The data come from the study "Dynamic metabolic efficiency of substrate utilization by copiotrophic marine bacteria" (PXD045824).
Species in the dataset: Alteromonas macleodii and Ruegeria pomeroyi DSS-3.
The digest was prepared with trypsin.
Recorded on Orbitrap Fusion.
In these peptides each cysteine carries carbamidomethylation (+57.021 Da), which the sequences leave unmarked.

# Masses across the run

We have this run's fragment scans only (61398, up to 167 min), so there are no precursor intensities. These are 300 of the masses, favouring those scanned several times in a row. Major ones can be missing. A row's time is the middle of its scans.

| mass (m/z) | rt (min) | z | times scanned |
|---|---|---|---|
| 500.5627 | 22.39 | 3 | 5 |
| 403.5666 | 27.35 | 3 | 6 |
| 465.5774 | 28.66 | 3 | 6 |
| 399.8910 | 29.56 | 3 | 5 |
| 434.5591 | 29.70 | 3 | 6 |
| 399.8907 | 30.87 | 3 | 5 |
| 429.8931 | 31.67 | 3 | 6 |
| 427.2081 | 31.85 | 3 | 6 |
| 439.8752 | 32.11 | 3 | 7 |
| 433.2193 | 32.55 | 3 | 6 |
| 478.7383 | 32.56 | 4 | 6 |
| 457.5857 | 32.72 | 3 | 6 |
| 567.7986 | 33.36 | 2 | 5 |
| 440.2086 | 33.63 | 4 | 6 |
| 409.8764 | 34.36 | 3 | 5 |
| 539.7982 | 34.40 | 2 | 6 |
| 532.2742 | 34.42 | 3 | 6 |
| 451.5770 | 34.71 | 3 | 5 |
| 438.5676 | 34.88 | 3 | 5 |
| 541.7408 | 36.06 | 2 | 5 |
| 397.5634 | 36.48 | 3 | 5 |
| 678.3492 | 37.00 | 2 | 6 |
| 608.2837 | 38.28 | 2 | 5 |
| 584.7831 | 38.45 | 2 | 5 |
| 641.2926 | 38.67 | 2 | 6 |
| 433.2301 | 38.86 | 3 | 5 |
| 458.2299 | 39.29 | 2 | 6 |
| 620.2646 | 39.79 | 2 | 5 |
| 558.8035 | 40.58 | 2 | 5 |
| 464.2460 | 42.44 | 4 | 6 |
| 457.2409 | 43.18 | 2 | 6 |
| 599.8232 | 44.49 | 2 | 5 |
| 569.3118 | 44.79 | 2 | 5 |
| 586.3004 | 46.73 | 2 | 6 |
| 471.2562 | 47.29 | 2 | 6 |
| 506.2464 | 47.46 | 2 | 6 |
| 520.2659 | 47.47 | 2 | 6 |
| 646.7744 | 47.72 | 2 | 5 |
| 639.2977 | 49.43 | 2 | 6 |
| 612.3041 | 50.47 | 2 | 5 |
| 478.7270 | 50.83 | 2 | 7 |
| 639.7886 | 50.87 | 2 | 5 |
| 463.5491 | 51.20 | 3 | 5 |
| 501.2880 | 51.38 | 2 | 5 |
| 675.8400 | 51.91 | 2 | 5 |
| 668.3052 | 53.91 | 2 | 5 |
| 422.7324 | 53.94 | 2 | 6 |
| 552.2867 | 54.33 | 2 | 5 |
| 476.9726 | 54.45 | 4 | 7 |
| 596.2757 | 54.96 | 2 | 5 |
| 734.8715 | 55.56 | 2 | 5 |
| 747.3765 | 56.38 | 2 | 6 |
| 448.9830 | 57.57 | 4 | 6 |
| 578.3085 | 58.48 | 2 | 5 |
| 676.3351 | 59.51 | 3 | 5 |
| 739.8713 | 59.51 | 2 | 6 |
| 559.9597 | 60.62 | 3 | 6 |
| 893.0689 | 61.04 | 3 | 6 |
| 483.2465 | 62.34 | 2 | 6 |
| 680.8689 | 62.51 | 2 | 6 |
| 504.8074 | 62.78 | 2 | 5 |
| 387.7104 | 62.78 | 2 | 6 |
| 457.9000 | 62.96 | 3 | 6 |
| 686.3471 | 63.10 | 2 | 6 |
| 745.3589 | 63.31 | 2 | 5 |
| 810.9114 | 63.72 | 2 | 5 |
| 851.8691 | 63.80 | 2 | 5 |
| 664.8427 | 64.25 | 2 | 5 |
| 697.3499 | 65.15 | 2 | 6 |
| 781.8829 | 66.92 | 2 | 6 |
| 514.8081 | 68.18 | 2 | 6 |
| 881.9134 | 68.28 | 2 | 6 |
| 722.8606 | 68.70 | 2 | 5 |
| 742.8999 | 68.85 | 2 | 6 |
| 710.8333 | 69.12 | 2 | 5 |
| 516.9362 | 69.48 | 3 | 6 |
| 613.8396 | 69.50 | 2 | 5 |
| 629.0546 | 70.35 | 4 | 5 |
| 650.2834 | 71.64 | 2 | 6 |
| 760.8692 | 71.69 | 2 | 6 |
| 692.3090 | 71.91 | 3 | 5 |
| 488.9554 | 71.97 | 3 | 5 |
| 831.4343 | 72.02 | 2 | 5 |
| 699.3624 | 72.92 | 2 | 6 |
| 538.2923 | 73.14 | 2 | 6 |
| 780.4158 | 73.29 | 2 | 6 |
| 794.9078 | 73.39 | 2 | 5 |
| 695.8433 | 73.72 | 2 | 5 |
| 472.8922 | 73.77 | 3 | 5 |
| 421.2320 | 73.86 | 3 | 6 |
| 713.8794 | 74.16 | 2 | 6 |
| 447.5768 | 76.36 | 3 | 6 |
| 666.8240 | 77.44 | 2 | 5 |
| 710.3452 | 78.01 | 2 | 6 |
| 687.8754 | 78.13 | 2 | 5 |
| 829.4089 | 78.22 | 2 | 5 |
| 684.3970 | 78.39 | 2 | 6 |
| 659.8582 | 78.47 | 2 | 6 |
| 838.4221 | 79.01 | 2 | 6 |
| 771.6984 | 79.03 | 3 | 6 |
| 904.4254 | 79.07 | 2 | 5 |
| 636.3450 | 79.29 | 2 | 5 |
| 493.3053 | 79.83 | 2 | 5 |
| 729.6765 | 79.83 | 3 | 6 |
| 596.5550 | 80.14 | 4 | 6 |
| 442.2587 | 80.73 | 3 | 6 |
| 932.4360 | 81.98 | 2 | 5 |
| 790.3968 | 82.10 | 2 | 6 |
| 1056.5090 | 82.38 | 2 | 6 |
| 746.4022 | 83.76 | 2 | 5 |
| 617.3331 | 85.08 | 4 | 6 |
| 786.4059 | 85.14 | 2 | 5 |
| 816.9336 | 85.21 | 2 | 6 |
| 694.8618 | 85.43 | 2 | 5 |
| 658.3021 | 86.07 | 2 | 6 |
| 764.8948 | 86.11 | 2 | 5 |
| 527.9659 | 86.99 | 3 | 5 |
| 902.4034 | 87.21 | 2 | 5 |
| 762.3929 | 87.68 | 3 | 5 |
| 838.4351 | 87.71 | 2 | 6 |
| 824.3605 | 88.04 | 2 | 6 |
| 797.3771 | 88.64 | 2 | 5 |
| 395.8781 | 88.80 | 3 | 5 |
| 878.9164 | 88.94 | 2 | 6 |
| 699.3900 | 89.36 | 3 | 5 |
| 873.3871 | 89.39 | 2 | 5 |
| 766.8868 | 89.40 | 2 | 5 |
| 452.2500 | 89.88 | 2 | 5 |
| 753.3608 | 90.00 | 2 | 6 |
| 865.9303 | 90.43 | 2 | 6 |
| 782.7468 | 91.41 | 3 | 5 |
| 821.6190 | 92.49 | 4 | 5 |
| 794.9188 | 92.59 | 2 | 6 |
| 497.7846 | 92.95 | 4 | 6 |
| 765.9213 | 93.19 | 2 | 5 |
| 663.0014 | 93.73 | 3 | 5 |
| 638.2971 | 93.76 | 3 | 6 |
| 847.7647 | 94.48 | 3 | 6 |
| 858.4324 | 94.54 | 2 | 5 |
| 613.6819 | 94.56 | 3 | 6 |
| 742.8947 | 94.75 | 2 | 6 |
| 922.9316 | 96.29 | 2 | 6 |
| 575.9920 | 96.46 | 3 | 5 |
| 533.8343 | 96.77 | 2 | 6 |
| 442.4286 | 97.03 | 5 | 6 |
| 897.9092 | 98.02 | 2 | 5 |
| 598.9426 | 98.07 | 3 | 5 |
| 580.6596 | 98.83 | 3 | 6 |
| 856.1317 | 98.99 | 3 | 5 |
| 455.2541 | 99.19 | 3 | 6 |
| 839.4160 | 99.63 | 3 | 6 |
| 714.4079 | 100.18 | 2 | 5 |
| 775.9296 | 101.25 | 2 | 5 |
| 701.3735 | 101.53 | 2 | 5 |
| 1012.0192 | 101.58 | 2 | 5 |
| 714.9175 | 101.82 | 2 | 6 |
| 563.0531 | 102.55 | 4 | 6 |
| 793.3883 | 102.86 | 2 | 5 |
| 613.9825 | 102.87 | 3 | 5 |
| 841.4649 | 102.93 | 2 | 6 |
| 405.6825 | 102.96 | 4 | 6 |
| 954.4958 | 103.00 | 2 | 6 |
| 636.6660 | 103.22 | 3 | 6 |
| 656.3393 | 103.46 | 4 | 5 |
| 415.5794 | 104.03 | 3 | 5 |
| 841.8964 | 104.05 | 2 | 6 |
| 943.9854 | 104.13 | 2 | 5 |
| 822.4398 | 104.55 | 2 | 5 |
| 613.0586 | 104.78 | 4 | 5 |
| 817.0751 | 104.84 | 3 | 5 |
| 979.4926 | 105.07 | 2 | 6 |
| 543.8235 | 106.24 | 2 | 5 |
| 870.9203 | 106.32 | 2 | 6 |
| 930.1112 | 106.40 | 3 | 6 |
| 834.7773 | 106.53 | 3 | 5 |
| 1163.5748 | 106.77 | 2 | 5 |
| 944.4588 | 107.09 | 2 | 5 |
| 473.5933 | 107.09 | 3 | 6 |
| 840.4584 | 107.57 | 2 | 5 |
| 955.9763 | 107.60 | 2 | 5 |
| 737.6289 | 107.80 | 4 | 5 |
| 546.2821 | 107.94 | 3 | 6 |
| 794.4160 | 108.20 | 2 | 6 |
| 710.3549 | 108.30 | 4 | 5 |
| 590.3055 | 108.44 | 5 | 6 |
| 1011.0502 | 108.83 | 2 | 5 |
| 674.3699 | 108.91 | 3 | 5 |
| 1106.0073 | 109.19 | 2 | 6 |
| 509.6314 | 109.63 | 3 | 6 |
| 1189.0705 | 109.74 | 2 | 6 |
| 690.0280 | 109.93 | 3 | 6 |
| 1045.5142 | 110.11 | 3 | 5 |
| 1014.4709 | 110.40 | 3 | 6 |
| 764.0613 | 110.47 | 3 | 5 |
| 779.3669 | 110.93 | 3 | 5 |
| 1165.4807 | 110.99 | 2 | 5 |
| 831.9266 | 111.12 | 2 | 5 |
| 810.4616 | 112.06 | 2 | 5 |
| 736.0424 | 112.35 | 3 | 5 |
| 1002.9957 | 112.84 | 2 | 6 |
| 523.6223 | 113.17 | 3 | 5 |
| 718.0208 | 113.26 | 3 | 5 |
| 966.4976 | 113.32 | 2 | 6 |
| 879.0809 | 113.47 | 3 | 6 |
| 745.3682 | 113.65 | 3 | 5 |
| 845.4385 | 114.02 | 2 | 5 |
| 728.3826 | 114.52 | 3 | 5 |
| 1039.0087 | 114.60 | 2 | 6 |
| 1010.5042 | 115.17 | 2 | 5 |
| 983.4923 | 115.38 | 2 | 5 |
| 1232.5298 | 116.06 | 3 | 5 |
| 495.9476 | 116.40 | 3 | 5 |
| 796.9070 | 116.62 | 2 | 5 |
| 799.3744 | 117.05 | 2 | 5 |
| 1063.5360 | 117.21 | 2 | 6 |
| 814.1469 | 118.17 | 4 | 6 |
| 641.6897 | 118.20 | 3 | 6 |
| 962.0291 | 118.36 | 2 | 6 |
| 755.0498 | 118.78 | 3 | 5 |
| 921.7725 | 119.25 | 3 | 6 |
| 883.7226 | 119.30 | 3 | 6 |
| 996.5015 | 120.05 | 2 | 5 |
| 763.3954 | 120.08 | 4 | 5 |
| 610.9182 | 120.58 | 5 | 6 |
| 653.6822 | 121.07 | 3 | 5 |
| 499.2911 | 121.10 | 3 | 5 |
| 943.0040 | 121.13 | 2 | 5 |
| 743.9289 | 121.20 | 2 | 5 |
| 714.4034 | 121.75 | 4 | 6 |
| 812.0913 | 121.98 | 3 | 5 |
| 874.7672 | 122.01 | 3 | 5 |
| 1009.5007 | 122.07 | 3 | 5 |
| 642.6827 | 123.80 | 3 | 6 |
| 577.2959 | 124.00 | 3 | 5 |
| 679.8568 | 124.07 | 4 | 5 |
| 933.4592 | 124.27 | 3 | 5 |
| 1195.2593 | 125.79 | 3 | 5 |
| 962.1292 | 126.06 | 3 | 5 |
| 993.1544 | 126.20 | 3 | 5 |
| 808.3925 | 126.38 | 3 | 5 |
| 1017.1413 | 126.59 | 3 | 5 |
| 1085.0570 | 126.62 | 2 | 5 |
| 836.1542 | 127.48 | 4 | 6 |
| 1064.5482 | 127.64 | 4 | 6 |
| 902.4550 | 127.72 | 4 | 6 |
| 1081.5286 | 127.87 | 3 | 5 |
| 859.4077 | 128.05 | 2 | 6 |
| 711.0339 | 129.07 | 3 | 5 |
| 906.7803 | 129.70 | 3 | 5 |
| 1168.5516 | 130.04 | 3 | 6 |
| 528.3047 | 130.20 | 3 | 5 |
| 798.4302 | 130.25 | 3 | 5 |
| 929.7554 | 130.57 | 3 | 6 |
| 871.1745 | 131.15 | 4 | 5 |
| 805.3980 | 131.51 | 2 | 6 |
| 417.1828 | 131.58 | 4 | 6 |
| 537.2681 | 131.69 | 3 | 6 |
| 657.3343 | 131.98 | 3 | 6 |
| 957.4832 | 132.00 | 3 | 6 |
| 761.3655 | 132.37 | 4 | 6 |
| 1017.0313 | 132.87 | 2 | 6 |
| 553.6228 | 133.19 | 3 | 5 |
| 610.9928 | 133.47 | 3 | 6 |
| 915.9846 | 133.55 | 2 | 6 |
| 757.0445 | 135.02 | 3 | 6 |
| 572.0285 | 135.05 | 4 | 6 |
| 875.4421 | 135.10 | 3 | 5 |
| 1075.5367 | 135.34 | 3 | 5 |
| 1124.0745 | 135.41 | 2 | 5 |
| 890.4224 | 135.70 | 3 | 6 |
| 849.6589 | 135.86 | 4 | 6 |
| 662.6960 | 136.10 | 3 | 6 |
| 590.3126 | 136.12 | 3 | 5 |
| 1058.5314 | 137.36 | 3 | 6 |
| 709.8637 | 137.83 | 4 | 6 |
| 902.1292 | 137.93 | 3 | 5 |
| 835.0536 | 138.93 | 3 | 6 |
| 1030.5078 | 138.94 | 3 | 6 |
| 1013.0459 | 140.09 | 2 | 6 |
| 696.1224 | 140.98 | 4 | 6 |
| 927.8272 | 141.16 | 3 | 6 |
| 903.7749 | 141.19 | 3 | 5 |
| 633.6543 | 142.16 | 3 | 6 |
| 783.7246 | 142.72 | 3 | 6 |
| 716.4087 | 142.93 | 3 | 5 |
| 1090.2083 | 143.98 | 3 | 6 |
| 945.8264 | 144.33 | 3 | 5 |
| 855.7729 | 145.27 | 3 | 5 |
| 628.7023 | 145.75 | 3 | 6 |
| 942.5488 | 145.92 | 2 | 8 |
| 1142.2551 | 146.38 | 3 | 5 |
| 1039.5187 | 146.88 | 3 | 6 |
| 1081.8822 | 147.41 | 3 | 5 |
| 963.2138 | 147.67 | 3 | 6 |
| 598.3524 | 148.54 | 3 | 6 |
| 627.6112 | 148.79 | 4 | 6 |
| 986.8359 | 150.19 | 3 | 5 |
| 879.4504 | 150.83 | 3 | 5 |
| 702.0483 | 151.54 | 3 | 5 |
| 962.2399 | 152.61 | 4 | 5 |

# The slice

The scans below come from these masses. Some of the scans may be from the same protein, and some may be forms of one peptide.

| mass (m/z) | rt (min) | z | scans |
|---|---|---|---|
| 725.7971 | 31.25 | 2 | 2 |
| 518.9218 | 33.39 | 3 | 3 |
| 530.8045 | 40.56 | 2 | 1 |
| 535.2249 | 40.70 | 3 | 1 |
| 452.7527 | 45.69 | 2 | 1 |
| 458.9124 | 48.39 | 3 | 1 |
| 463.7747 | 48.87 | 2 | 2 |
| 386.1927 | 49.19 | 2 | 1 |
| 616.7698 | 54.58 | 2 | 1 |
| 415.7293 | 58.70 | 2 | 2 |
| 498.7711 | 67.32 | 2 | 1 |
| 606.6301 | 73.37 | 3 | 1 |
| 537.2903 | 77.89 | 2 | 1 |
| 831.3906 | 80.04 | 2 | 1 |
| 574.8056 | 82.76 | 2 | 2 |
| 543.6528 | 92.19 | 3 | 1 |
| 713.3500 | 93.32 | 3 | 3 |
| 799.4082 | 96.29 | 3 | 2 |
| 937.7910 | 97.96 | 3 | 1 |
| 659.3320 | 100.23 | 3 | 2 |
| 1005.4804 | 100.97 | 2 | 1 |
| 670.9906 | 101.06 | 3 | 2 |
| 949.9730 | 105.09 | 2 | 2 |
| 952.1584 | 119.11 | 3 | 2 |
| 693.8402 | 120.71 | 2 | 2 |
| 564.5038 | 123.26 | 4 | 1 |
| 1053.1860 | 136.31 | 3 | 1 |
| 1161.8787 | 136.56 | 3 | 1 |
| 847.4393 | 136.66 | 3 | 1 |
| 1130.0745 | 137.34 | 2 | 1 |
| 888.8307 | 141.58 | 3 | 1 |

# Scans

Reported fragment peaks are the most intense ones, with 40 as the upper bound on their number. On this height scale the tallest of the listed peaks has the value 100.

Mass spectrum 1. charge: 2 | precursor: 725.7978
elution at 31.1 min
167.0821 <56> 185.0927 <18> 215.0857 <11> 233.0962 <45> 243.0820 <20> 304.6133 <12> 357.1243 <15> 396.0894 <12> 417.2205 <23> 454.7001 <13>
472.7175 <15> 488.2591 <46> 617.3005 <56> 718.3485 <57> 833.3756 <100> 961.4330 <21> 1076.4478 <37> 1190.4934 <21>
Match: EMNDQDTEANQR (very high)
Fragment annotation:
233.0962: a2
243.0820: b2-H2O
357.1243: b3-H2O
417.2205: y3
488.2591: y4
617.3005: y5
718.3485: y6
833.3756: y7
961.4330: y8
1190.4934: y10

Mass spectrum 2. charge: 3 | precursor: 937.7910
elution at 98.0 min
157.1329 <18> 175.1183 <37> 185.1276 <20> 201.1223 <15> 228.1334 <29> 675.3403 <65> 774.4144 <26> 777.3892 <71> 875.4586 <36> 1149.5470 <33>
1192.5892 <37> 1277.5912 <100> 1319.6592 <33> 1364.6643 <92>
Match: IHSLGAVEIGDDVEVGANCTVDNGTIR (low)
Fragment annotation:
175.1183: y1
201.1223: internal SL
228.1334: internal GAV
675.3403: y6
774.4144: y7
875.4586: y8
1149.5470: y10
1277.5912: y12

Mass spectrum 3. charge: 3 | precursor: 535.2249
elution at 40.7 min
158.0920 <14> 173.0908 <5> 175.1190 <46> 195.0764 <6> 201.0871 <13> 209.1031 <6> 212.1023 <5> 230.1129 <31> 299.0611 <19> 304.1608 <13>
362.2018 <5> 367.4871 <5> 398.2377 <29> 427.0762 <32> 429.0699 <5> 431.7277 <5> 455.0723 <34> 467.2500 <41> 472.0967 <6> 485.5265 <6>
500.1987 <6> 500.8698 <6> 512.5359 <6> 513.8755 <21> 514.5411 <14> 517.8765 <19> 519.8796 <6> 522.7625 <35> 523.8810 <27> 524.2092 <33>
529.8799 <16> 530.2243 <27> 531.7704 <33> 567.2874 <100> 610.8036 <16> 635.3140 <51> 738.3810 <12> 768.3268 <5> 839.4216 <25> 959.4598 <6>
Match: none found

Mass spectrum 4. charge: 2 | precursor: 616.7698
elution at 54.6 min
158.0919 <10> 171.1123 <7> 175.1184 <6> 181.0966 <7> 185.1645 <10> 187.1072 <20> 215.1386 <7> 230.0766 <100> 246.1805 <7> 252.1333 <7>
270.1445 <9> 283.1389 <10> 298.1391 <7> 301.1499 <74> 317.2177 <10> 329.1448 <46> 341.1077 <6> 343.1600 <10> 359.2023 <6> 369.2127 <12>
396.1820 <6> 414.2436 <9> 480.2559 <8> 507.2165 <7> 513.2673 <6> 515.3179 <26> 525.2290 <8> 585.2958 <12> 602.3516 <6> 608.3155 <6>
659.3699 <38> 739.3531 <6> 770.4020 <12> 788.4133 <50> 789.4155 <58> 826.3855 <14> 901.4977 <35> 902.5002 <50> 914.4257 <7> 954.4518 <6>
Match: YDQSMQAYAR (high)
Fragment annotation:
158.0919: y1-NH3
175.1184: y1
480.2559: y4
608.3155: y5
739.3531: y6
826.3855: y7
954.4518: y8
Probable second peptide in the scan: GGDVIEGSPTAVK/2 at m/z 615.32, with b3 230.0766, y2 246.1805, y3 317.2177, b4 329.1448, y5 515.3179, y6 602.3516, y7 659.3699, y8 788.4133, y9 901.4977

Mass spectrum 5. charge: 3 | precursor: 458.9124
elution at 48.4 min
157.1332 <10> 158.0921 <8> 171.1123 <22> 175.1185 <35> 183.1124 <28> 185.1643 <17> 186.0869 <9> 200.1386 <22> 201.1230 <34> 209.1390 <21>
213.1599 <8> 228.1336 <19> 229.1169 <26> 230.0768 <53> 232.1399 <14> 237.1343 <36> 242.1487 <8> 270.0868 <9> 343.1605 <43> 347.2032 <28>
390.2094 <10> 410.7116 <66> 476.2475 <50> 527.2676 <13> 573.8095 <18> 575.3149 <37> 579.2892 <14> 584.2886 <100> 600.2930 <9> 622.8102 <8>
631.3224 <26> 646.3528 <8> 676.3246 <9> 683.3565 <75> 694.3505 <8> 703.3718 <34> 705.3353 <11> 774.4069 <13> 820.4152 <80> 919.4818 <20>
Match: LDNLVHVGHNTR (very high)
Fragment annotation:
158.0921: y1-NH3
175.1185: y1
185.1643: internal LV-CO
200.1386: internal NL-CO
201.1230: a2
209.1390: internal VH-CO
213.1599: internal LV
228.1336: internal NL
229.1169: b2
230.0768: internal DN
237.1343: internal VH
343.1605: b3
390.2094: y3
410.7116: y7 2+
527.2676: y4
573.8095: y10 2+
584.2886: y5
622.8102: y11-NH3 2+
631.3224: y11 2+
683.3565: y6
774.4069: b7-NH3
820.4152: y7
919.4818: y8

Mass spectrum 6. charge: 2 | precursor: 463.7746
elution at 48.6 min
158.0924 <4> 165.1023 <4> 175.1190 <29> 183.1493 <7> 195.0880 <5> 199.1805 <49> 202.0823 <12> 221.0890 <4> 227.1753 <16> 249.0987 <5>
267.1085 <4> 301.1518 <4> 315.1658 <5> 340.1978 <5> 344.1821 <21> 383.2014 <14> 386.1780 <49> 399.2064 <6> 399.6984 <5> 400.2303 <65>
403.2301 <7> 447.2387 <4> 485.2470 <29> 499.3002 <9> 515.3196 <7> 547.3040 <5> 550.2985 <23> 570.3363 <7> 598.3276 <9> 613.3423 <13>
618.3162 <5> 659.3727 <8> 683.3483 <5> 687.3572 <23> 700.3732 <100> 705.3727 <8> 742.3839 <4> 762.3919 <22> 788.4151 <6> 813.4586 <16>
Match: ILSNVPAGR (very high)
Fragment annotation:
158.0924: y1-NH3
175.1190: y1
199.1805: a2
202.0823: internal SN
227.1753: b2
301.1518: internal SNV
315.1658: internal LSN
383.2014: y4-NH3
400.2303: y4
499.3002: y5
613.3423: y6
683.3483: y7-NH3
700.3732: y7
813.4586: y8

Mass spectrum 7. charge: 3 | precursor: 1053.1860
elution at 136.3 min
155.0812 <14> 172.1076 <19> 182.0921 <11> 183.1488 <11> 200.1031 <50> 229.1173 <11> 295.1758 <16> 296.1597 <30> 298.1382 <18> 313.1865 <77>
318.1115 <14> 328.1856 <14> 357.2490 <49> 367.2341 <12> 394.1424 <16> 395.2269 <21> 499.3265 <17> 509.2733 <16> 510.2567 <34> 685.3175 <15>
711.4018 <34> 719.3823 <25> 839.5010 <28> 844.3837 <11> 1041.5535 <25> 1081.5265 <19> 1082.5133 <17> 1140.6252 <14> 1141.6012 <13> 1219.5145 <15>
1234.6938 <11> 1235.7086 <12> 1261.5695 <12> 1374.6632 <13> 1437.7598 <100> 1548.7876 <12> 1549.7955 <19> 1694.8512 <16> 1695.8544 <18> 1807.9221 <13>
Match: QALVDMGEMFDLLEQPAEVSDKPDAAPLK (high)
Fragment annotation:
172.1076: a2
182.0921: b2-H2O
200.1031: b2
229.1173: internal DL
295.1758: b3-H2O
296.1597: b3-NH3
298.1382: internal PAE
313.1865: b3
318.1115: internal MGE
328.1856: internal LVD
357.2490: y3
394.1424: internal MFD
395.2269: b4-NH3
499.3265: y5
509.2733: b5-H2O
510.2567: b5-NH3
711.4018: y7
719.3823: y14 2+
839.5010: y8
844.3837: b8
1041.5535: y10
1140.6252: y11
1219.5145: b11-H2O
1437.7598: y14
1548.7876: y15-NH3
1549.7955: y15-NH3 isotope
1694.8512: y16
1695.8544: y16 isotope
1807.9221: y17

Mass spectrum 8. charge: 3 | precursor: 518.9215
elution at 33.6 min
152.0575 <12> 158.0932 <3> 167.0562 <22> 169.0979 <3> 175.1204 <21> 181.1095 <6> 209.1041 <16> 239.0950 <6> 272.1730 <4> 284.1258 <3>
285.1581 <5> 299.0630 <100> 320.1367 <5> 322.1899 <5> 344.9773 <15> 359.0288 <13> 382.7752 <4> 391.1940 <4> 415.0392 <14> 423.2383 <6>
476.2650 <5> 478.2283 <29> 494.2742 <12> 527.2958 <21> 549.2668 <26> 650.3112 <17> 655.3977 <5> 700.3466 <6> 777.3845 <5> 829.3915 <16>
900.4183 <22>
Match: LAHTAPADQTASSER (very high)
Fragment annotation:
158.0932: y1-NH3
175.1204: y1
284.1258: internal PAD
322.1899: b3
391.1940: y3
423.2383: b4
476.2650: b5-H2O
478.2283: y4
494.2742: b5
549.2668: y5
650.3112: y6
777.3845: b8

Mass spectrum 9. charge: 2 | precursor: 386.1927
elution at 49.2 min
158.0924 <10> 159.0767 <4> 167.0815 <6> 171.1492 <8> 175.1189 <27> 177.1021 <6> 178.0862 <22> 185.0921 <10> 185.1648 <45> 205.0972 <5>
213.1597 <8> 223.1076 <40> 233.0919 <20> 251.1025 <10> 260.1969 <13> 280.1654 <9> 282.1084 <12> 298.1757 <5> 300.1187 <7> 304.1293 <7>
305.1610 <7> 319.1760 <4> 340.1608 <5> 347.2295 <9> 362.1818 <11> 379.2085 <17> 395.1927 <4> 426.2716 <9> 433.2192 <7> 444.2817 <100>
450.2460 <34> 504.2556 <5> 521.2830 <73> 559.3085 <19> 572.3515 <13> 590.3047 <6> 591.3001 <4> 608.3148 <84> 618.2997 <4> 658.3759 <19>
Match: YSAAGFR (very high)
Fragment annotation:
158.0924: y1-NH3
159.0767: internal SA
175.1189: y1
177.1021: internal GF-CO
205.0972: internal GF
223.1076: a2
233.0919: b2-H2O
251.1025: b2
304.1293: b3-H2O
305.1610: y2-NH3
362.1818: y3-NH3
379.2085: y3
433.2192: y4-NH3
450.2460: y4
504.2556: y5-NH3
521.2830: y5
590.3047: y6-H2O
608.3148: y6
Probable second peptide in the scan: IVDPSIK/2 at m/z 386.23, with b2 213.1597, y2 260.1969, y3 347.2295, y4 444.2817, y5 559.3085, y6 658.3759

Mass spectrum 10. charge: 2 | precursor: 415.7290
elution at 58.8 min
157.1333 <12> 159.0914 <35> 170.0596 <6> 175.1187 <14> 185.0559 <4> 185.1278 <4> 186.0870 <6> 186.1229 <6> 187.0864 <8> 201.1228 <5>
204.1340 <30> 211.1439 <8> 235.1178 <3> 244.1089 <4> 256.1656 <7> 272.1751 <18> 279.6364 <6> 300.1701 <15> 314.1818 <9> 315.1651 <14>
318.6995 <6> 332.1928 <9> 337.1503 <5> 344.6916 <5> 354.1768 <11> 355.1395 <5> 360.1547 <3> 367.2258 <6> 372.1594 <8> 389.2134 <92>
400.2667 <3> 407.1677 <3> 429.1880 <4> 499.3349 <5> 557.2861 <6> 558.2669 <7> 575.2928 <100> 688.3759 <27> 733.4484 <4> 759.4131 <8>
Match: AALWGQGK (very high)
Fragment annotation:
157.1333: internal AL-CO
159.0914: immonium W
185.1278: internal AL
186.0870: internal GQ
186.1229: y2-H2O
204.1340: y2
244.1089: internal WG
256.1656: b3
272.1751: internal LW-CO
279.6364: y5-NH3 2+
300.1701: internal LW
314.1818: y3-H2O
315.1651: y3-NH3
332.1928: y3
344.6916: y6 2+
389.2134: y4
429.1880: internal WGQG
558.2669: y5-NH3
575.2928: y5
688.3759: y6
759.4131: y7

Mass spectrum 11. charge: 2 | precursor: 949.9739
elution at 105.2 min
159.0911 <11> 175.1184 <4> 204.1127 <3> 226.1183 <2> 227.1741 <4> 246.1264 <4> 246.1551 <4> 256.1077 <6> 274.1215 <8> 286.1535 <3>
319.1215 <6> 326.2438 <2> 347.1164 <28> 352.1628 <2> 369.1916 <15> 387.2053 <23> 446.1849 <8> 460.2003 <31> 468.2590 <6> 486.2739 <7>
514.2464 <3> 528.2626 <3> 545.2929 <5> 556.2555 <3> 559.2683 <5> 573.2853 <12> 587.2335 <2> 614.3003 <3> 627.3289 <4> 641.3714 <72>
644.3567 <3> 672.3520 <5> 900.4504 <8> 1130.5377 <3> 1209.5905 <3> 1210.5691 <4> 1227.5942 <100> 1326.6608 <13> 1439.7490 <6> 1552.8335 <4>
Match: WCLLVPTEGSDPQAVAR (very high)
Fragment annotation:
159.0911: immonium W
175.1184: y1
226.1183: internal PQ
227.1741: internal LL
246.1264: internal CL-CO
246.1551: y2
274.1215: internal CL
319.1215: a2
326.2438: internal LLV
347.1164: b2
387.2053: internal CLL
460.2003: b3
486.2739: internal CLLV
545.2929: a4
573.2853: b4
587.2335: internal PTEGSD
614.3003: y12 2+
641.3714: y6
644.3567: a5
672.3520: b5
900.4504: y9
1130.5377: y11
1209.5905: y12-H2O
1210.5691: y12-NH3
1227.5942: y12
1326.6608: y13
1439.7490: y14
1552.8335: y15

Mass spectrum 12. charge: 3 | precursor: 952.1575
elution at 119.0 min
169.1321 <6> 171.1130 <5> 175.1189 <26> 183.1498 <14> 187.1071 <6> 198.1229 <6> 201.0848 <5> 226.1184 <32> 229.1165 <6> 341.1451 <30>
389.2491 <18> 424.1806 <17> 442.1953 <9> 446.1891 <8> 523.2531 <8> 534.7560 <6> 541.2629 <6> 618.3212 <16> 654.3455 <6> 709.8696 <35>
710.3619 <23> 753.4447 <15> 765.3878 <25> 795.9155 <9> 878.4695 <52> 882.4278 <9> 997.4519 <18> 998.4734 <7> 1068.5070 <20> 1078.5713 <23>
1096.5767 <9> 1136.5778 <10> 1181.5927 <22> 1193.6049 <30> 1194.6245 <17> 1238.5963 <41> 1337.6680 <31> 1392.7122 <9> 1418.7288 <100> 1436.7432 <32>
Match: DVTQTSLHDAIGVVPQDTVLFNDTIR (very high)
Fragment annotation:
171.1130: internal IG
175.1189: y1
187.1071: a2
198.1229: internal PQ-CO
226.1184: internal PQ
341.1451: internal PQD
389.2491: y3
442.1953: internal PQDT
534.7560: b10 2+
541.2629: internal PQDTV
618.3212: y5
654.3455: internal PQDTVL
709.8696: y12 2+
710.3619: b14-NH3 2+
765.3878: y6
878.4695: y7
882.4278: b8
997.4519: b9
1068.5070: b10
1078.5713: y9
1181.5927: b11
1193.6049: y10
1238.5963: b12
1337.6680: b13
1418.7288: y12
1436.7432: b14

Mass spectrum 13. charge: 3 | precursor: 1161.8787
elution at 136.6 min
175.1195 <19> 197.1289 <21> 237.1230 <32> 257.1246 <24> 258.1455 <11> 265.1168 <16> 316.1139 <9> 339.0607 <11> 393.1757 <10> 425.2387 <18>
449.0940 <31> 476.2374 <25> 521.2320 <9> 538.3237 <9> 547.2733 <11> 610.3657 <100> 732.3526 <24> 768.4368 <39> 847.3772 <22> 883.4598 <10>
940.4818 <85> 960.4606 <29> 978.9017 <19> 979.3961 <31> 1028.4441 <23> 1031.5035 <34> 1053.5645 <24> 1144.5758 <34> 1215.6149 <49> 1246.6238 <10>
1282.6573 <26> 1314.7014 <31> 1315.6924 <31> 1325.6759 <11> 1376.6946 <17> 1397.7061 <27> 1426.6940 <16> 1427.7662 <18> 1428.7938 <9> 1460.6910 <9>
Match: unassigned

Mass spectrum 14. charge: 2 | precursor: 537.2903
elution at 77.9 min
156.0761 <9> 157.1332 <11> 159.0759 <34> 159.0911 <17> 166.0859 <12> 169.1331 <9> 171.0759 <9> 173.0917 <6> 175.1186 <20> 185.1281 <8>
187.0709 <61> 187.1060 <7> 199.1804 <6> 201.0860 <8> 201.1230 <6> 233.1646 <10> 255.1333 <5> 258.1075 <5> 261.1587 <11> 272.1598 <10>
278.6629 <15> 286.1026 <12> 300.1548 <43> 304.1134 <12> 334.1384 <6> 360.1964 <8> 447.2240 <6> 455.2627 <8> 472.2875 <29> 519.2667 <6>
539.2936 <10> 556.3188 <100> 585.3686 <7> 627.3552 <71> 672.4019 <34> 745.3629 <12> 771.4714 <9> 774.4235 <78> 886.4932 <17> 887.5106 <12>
Match: DALFAPVGQR (very high)
Fragment annotation:
157.1332: internal AL-CO
159.0759: a2
175.1186: y1
185.1281: internal AL
187.0709: b2
233.1646: internal LF-CO
261.1587: internal LF
272.1598: a3
278.6629: y5 2+
300.1548: b3
360.1964: y3
447.2240: b4
539.2936: y5-NH3
556.3188: y5
627.3552: y6
774.4235: y7
887.5106: y8

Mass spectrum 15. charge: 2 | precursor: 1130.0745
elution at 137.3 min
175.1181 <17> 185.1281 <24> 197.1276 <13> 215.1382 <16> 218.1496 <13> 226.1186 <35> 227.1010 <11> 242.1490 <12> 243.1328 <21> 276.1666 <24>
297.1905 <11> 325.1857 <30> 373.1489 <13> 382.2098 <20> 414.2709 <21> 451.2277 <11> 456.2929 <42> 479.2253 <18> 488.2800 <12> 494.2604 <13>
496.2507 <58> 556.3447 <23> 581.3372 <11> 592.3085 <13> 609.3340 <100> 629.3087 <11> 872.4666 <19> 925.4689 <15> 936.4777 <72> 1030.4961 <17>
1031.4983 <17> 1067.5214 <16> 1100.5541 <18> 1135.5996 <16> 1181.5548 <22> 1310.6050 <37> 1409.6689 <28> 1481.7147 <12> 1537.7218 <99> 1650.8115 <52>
Match: not identified

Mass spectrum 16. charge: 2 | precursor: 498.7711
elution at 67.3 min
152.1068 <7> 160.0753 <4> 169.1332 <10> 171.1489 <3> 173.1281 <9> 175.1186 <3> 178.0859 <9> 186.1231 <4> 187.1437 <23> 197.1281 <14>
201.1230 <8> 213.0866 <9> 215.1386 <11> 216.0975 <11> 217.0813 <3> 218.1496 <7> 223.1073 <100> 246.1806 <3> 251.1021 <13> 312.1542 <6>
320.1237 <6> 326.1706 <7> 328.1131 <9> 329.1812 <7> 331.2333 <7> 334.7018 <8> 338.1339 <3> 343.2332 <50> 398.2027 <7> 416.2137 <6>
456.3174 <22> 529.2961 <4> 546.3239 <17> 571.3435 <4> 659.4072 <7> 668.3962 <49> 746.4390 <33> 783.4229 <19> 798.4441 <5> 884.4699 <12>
Match: SYSISQIAK (very high)
Fragment annotation:
201.1230: y2-NH3
218.1496: y2
223.1073: a2
251.1021: b2
320.1237: b3-H2O
329.1812: internal ISQ
331.2333: y3
338.1339: b3
416.2137: internal SISQ
529.2961: y5-NH3
546.3239: y5
659.4072: y6
746.4390: y7
Probable second peptide in the scan: LTDPDLPVK/2 at m/z 499.28, with b2 215.1386, y2 246.1806, y3 343.2332, y4 456.3174, y5 571.3435, y6 668.3962, y7 783.4229, y8 884.4699

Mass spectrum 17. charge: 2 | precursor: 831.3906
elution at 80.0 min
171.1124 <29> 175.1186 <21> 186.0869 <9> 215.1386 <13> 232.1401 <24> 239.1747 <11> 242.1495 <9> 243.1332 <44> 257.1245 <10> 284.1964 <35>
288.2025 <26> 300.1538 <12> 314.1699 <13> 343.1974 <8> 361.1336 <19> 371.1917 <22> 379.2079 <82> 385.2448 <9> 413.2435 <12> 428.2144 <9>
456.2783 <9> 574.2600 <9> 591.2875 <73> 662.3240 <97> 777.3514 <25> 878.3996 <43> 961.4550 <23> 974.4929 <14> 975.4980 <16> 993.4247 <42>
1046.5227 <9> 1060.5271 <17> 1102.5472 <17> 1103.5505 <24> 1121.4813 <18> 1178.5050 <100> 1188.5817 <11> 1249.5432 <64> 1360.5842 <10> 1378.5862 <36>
Match: GIIEAGQDTDAPDFGR (very high)
Fragment annotation:
171.1124: b2
175.1186: y1
186.0869: internal GQ
215.1386: internal IE-CO
232.1401: y2
243.1332: internal IE
257.1245: internal AGQ
284.1964: b3
314.1699: internal IEA
371.1917: internal IEAG
379.2079: y3
385.2448: a4
413.2435: b4
574.2600: y5-NH3
591.2875: y5
662.3240: y6
777.3514: y7
878.3996: y8
993.4247: y9
1121.4813: y10
1178.5050: y11
1249.5432: y12
1360.5842: y13-H2O
1378.5862: y13
Probable second peptide in the scan: TSGDIQVEGSVEGDIR/2 at m/z 831.40, with y2 288.2025, b4 361.1336, y9 961.4550, y10 1060.5271, y11 1188.5817

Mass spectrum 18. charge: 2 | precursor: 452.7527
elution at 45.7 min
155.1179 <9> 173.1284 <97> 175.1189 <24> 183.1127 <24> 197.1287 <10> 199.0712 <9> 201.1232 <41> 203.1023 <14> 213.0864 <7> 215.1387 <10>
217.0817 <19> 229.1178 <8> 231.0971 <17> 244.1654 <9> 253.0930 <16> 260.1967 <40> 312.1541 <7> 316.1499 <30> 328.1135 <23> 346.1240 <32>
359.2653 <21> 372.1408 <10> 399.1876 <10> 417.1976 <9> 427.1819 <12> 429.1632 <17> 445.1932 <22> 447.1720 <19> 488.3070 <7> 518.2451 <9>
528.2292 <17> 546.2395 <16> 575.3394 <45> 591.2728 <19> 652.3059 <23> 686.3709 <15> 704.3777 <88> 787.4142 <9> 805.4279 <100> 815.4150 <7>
Match: VTESEVIK (very high)
Fragment annotation:
173.1284: a2
183.1127: b2-H2O
199.0712: internal ES-H2O
201.1232: b2
203.1023: internal TE-CO
213.0864: internal TE-H2O
217.0817: internal ES
229.1178: internal EV
231.0971: internal TE
260.1967: y2
312.1541: b3-H2O
316.1499: internal SEV
328.1135: internal ESE-H2O
346.1240: internal ESE
359.2653: y3
399.1876: b4-H2O
417.1976: b4
445.1932: internal ESEV
447.1720: internal TESE
488.3070: y4
518.2451: a5
528.2292: b5-H2O
546.2395: b5
575.3394: y5
686.3709: y6-H2O
704.3777: y6
787.4142: y7-H2O
805.4279: y7

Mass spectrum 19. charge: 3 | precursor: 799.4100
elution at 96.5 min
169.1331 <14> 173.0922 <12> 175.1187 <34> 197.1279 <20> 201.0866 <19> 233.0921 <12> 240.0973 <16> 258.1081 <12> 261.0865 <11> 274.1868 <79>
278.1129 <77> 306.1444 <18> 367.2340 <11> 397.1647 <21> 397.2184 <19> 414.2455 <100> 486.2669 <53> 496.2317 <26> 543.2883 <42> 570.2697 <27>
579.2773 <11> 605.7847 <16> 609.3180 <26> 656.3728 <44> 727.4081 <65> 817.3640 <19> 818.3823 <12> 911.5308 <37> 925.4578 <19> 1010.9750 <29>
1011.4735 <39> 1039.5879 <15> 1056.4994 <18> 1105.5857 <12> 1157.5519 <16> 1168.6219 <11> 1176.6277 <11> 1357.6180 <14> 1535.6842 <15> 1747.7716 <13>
Match: CVHVIGTTGMTAEQIAALEPAAR (very high)
Fragment annotation:
173.0922: internal TA
175.1187: y1
201.0866: internal AE
240.0973: internal EQ-H2O
258.1081: internal EQ
397.1647: b3
397.2184: y4-NH3
414.2455: y4
496.2317: b4
543.2883: y5
570.2697: b11-H2O 2+
579.2773: b11 2+
605.7847: b12-H2O 2+
609.3180: b5
656.3728: y6
727.4081: y7
911.5308: y9
925.4578: b9
1039.5879: y10
1056.4994: b10
1157.5519: b11
1168.6219: y11
1357.6180: b13

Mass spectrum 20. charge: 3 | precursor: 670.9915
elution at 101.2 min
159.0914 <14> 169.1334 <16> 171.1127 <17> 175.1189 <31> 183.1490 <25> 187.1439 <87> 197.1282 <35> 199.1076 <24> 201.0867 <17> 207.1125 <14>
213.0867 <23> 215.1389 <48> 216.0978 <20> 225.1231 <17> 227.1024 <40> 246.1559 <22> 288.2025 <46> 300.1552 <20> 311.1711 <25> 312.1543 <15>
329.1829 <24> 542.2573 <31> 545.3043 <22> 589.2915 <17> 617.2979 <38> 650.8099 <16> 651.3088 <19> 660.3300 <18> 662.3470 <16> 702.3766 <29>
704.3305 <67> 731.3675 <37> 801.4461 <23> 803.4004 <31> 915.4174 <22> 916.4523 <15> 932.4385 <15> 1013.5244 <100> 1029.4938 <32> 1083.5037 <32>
Match: IGGDGFSFVTPEVSGAENAR isolated at M+1 (high)
Fragment annotation:
171.1127: b2
175.1189: y1
216.0978: internal SGA
246.1559: y2
617.2979: y6
704.3305: y7
803.4004: y8
915.4174: y9-NH3
932.4385: y9
1029.4938: y10

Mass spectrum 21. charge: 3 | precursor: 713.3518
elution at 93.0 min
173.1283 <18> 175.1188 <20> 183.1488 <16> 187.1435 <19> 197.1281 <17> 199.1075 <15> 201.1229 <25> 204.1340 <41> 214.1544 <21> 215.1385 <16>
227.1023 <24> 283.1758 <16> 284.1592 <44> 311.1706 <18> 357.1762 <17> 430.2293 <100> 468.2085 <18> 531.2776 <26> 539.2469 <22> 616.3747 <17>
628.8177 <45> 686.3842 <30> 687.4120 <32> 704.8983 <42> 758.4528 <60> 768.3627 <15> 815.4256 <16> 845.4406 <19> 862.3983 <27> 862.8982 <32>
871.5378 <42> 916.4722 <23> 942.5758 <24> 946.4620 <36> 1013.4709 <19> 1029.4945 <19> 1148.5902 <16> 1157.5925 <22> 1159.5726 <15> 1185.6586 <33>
Match: IGGDGFSFVTPEVSGAENARK (low)
Fragment annotation:
862.3983: b9-H2O
1157.5925: y11

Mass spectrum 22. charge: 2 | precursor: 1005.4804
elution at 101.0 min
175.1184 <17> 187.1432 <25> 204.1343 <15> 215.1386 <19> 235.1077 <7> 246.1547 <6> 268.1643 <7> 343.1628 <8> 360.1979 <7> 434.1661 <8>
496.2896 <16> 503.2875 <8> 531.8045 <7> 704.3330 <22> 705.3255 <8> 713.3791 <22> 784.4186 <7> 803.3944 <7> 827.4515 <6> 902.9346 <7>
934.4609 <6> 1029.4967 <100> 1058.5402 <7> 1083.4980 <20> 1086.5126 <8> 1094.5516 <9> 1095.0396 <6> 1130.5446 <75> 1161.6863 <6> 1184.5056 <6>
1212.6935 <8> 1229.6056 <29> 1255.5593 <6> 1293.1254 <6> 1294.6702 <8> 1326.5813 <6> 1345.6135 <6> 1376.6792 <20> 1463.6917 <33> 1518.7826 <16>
Match: IGGDGFSFVTPEVSGAENAR (very high)
Fragment annotation:
175.1184: y1
235.1077: internal FS
246.1547: y2
343.1628: b4
360.1979: y3
704.3330: y7
803.3944: y8
1029.4967: y10
1130.5446: y11
1229.6056: y12
1376.6792: y13
1463.6917: y14

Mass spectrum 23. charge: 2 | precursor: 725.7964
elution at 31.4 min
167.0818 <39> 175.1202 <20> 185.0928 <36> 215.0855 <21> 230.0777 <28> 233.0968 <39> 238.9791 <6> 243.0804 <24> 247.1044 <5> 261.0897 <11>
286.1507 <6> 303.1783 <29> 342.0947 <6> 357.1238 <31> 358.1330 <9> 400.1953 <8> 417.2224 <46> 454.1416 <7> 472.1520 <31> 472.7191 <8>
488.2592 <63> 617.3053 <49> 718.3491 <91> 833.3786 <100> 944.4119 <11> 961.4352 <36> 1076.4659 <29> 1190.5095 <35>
Same precursor as scan 1 and at about the same time. The peaks in common include that scan's y3, y4, y5, y6, y7, y8 and y10.
Match: EMNDQDTEANQR (very high)
Fragment annotation:
175.1202: y1
230.0777: internal ND
233.0968: a2
243.0804: b2-H2O
261.0897: b2
286.1507: y2-NH3
303.1783: y2
357.1238: b3-H2O
400.1953: y3-NH3
417.2224: y3
472.1520: b4-H2O
488.2592: y4
617.3053: y5
718.3491: y6
833.3786: y7
944.4119: y8-NH3
961.4352: y8
1076.4659: y9
1190.5095: y10

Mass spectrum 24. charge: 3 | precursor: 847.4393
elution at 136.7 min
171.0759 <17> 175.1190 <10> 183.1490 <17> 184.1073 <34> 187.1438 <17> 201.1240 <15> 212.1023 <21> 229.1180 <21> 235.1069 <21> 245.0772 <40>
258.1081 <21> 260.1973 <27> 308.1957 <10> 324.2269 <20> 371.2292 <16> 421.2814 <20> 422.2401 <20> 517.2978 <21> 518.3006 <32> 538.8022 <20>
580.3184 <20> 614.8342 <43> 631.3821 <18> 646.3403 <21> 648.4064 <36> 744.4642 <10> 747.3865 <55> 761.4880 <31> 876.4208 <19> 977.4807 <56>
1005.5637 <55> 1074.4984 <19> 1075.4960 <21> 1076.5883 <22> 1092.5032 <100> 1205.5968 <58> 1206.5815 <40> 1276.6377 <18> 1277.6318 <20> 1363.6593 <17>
Match: NPPILLLDEATSALDTETEQEIK (very high)
Fragment annotation:
184.1073: a2
201.1240: internal LD-CO
212.1023: b2
229.1180: internal LD
245.0772: internal DE
258.1081: internal EQ
260.1973: y2
308.1957: internal PPI
324.2269: internal PIL
371.2292: y3-H2O
421.2814: internal PPIL
422.2401: b4
517.2978: y4
518.3006: b5-NH3
631.3821: b6-NH3
646.3403: y5
648.4064: b6
744.4642: b7-NH3
747.3865: y6
761.4880: b7
876.4208: y7
977.4807: y8
1005.5637: b9
1074.4984: y9-H2O
1075.4960: y9-H2O isotope
1076.5883: b10
1092.5032: y9
1205.5968: y10
1276.6377: y11
1277.6318: y11 isotope
1363.6593: y12

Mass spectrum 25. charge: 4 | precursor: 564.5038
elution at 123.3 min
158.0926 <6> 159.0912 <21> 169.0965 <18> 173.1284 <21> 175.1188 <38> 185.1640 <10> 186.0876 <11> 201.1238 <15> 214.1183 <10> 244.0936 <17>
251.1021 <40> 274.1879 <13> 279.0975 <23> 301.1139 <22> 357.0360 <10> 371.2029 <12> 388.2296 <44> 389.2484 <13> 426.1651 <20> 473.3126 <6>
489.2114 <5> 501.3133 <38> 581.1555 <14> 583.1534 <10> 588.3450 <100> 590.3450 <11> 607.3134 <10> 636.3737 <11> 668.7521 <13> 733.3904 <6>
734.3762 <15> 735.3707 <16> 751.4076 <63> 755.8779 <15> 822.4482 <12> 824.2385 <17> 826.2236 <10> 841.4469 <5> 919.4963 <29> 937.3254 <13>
Match: no peptide assigned

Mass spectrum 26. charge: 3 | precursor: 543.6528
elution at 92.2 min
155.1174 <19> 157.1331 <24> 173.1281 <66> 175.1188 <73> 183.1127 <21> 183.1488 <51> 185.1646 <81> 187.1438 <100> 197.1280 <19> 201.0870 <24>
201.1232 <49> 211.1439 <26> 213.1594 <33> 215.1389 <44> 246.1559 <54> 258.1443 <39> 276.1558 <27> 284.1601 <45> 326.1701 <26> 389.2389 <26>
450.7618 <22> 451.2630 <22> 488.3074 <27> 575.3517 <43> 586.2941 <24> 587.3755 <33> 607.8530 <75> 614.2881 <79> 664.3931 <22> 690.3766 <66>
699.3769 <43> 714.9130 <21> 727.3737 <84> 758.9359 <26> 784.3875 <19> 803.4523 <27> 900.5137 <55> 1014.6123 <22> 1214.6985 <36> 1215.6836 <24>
Match: LSTIAEADKIVVLEK (very high)
Fragment annotation:
173.1281: a2
183.1127: b2-H2O
201.1232: b2
258.1443: y2-H2O
276.1558: y2
284.1601: b3-H2O
389.2389: y3
488.3074: y4
587.3755: y5
607.8530: y11 2+
664.3931: y12 2+
714.9130: y13 2+
1014.6123: y9
1214.6985: y11

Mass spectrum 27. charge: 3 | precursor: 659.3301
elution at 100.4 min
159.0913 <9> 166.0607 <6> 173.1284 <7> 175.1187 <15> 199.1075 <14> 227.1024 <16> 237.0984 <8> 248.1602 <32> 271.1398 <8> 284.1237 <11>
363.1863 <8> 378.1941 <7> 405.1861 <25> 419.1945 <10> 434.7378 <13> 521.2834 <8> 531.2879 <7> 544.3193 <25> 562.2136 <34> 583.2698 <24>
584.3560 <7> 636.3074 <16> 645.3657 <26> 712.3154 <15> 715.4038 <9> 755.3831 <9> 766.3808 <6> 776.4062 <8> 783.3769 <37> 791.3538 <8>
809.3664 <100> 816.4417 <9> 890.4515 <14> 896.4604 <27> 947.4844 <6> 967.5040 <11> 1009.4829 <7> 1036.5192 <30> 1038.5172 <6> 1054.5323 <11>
Match: AAQIHDFIASLPEGYDTK (very high)
Fragment annotation:
199.1075: internal PE-CO
227.1024: internal PE
248.1602: y2
271.1398: b3
284.1237: internal PEG
363.1863: y3
405.1861: y7 2+
521.2834: b5
562.2136: internal PEGYD
583.2698: y5
636.3074: b6
712.3154: y6
755.3831: a7
783.3769: b7
791.3538: y7-H2O
809.3664: y7
896.4604: b8
967.5040: b9
1009.4829: y9
1036.5192: b10-H2O
1054.5323: b10

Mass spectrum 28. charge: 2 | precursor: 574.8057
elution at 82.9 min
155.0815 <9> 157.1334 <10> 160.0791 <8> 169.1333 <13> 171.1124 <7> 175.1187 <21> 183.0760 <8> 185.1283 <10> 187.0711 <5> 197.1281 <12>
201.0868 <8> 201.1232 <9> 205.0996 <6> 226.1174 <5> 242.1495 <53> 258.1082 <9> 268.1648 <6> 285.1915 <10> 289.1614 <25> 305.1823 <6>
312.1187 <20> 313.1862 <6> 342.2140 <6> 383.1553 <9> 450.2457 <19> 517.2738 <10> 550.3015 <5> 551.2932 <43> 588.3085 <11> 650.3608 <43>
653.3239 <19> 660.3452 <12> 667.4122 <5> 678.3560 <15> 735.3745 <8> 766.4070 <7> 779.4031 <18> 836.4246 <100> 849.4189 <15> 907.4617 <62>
Match: AGLAGEVTGFAR (very high)
Fragment annotation:
157.1334: internal LA-CO
171.1124: internal GL
175.1187: y1
185.1283: internal LA
187.0711: internal GE
201.1232: internal VT
242.1495: b3
258.1082: internal AGE
285.1915: a4
313.1862: b4
450.2457: y4
551.2932: y5
650.3608: y6
779.4031: y7
836.4246: y8
907.4617: y9

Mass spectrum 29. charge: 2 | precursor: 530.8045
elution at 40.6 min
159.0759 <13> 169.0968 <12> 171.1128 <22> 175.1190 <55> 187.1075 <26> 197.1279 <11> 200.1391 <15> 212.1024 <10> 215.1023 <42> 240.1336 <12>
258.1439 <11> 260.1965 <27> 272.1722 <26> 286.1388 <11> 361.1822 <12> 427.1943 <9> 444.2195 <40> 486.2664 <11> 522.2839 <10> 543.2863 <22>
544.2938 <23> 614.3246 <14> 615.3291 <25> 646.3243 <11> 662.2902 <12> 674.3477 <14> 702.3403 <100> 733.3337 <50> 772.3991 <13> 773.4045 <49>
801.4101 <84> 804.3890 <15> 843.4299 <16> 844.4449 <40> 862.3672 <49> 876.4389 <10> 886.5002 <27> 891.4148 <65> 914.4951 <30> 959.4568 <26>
Match: RVTESEVIK (very high)
Fragment annotation:
260.1965: y2
486.2664: b4
522.2839: p-NH3 2+
674.3477: a6
702.3403: b6
801.4101: b7
886.5002: a8
914.4951: b8
Probable second peptide in the scan: VDAGTAVGPDR/2 at m/z 529.26, with y1 175.1190, b2 215.1023, b3 286.1388, y4 444.2195, y5 543.2863, y6 614.3246, y8 772.3991, y9 843.4299

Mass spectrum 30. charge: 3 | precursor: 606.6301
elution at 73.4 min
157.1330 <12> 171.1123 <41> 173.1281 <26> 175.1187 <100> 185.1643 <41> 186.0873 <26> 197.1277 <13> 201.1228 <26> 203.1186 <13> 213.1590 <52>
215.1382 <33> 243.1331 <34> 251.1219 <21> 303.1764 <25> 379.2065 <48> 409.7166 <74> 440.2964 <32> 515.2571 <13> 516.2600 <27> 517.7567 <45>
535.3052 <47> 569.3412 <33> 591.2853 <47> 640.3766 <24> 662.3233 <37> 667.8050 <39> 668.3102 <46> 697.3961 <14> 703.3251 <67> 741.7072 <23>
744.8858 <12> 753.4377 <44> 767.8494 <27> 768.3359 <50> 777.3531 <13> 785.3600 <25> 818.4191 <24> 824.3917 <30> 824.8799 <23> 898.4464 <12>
Match: no peptide assigned

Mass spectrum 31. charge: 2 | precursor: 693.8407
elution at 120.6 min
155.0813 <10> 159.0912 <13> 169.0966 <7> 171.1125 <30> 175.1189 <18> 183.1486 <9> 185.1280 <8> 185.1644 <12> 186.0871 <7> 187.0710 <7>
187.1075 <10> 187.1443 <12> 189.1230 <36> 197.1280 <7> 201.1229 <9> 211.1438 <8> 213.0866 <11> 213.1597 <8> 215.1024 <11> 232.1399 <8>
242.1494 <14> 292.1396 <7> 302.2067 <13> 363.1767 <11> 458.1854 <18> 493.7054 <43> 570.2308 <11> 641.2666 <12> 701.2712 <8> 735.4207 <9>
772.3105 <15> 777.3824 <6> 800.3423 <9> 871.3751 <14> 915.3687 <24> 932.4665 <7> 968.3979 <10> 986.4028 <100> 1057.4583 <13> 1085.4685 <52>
Match: APGHYDMVDVLGL (very high)
Fragment annotation:
155.0813: internal PG
169.0966: b2
171.1125: y2-H2O
185.1644: internal VL-CO
187.1075: internal VD-CO
189.1230: y2
213.1597: internal VL
215.1024: internal VD
292.1396: internal PGH
302.2067: y3
363.1767: b4
493.7054: b9 2+
570.2308: internal PGHYD
641.2666: b6
701.2712: internal PGHYDM
772.3105: b7
871.3751: b8
968.3979: b9-H2O
986.4028: b9
1085.4685: b10

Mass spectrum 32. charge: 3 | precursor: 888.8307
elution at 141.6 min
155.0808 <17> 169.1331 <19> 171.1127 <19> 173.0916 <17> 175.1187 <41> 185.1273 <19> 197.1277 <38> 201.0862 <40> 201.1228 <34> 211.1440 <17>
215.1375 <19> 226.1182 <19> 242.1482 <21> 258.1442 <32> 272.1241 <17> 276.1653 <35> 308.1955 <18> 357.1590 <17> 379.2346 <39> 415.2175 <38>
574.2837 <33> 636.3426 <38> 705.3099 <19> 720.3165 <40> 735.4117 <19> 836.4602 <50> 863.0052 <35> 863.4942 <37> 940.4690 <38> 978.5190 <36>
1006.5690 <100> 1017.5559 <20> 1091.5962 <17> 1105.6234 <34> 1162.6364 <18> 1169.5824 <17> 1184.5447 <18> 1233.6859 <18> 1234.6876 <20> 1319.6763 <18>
Match: GAVDALAGEGVPPLALGAVGLTVAYGVAR (high)
Fragment annotation:
175.1187: y1
242.1482: internal LAG
308.1955: internal PPL
379.2346: internal PPLA
636.3426: y6
735.4117: y7
836.4602: y8
863.0052: y18 2+
940.4690: b11
1006.5690: y10
1105.6234: y11
1233.6859: y13
1234.6876: y13 isotope

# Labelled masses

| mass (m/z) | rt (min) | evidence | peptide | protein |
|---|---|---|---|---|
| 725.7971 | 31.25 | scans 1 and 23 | EMNDQDTEANQR | ABC transporter, ATP-binding/permease protein (Q5LQZ7) |
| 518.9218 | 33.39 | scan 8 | LAHTAPADQTASSER | ABC transporter, ATP-binding/permease protein (Q5LQZ7) |
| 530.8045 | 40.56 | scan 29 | RVTESEVIK | prephenate dehydrogenase (Q5LNM7) |
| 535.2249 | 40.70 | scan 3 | not assigned | - |
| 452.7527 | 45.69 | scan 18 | VTESEVIK | prephenate dehydrogenase (Q5LNM7) |
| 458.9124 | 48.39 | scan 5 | LDNLVHVGHNTR | lpxD |
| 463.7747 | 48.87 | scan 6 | ILSNVPAGR | lpxD |
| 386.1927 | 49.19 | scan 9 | YSAAGFR | prephenate dehydrogenase (Q5LNM7) |
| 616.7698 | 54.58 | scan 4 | YDQSMQAYAR | ABC transporter, ATP-binding/permease protein (Q5LQZ7) |
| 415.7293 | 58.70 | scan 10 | AALWGQGK | dapB |
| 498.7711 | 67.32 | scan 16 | SYSISQIAK | lpxD |
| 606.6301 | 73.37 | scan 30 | not assigned | - |
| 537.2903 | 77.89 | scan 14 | DALFAPVGQR | ABC transporter, ATP-binding/permease protein (Q5LQZ7) |
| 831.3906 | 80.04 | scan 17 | GIIEAGQDTDAPDFGR | prephenate dehydrogenase (Q5LNM7) |
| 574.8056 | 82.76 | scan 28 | AGLAGEVTGFAR | prephenate dehydrogenase (Q5LNM7) |
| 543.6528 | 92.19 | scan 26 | LSTIAEADKIVVLEK | ABC transporter, ATP-binding/permease protein (Q5LQZ7) |
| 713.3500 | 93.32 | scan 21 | IGGDGFSFVTPEVSGAENARK (uncertain) | lpxD, if the peptide is right |
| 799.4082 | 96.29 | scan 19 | CVHVIGTTGMTAEQIAALEPAAR | dapB |
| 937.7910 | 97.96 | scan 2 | IHSLGAVEIGDDVEVGANCTVDNGTIR (uncertain) | lpxD, if the peptide is right |
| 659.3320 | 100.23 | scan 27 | AAQIHDFIASLPEGYDTK | ABC transporter, ATP-binding/permease protein (Q5LQZ7) |
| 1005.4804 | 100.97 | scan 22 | IGGDGFSFVTPEVSGAENAR | lpxD |
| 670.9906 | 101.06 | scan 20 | IGGDGFSFVTPEVSGAENAR isolated at M+1 | lpxD |
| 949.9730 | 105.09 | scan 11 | WCLLVPTEGSDPQAVAR | prephenate dehydrogenase (Q5LNM7) |
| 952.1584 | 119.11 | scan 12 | DVTQTSLHDAIGVVPQDTVLFNDTIR | ABC transporter, ATP-binding/permease protein (Q5LQZ7) |
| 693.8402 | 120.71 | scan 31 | APGHYDMVDVLGL | dapB |
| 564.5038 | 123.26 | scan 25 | not assigned | - |
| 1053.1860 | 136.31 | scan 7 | QALVDMGEMFDLLEQPAEVSDKPDAAPLK | ABC transporter, ATP-binding/permease protein (Q5LQZ7) |
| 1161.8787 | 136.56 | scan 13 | not assigned | - |
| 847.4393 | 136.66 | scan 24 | NPPILLLDEATSALDTETEQEIK | ABC transporter, ATP-binding/permease protein (Q5LQZ7) |
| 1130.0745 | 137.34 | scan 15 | not assigned | - |
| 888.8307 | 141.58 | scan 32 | GAVDALAGEGVPPLALGAVGLTVAYGVAR | ABC transporter, ATP-binding/permease protein (Q5LQZ7) |

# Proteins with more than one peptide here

- Scans 1, 4, 7, 8, 12, 14, 23, 24, 26, 27 and 32: 10 peptides of ABC transporter, ATP-binding/permease protein (SPO2335, Q5LQZ7). These scans cover residues 5-19, 68-96, 107-116, 217-228, 252-261, 332-360, 432-457, 478-495, 520-542 and 561-575 of its 609 residues.
- Scans 5, 6, 16, 20 and 22: 4 peptides of UDP-3-O-acylglucosamine N-acyltransferase (lpxD, Q5LS40). These scans cover residues 2-10, 179-198, 251-262 and 311-319 of its 363 residues. Scans 2 and 21 may belong here too.
- Scans 9, 11, 17, 18, 28 and 29: 6 peptides of prephenate dehydrogenase (SPO3176, Q5LNM7). These scans cover residues 27-38, 145-161, 208-223 and 286-301 of its 307 residues.
- Scans 10, 19 and 31: 3 peptides of 4-hydroxy-tetrahydrodipicolinate reductase (dapB, Q5LLT7). These scans cover residues 96-118 and 249-269 of its 269 residues.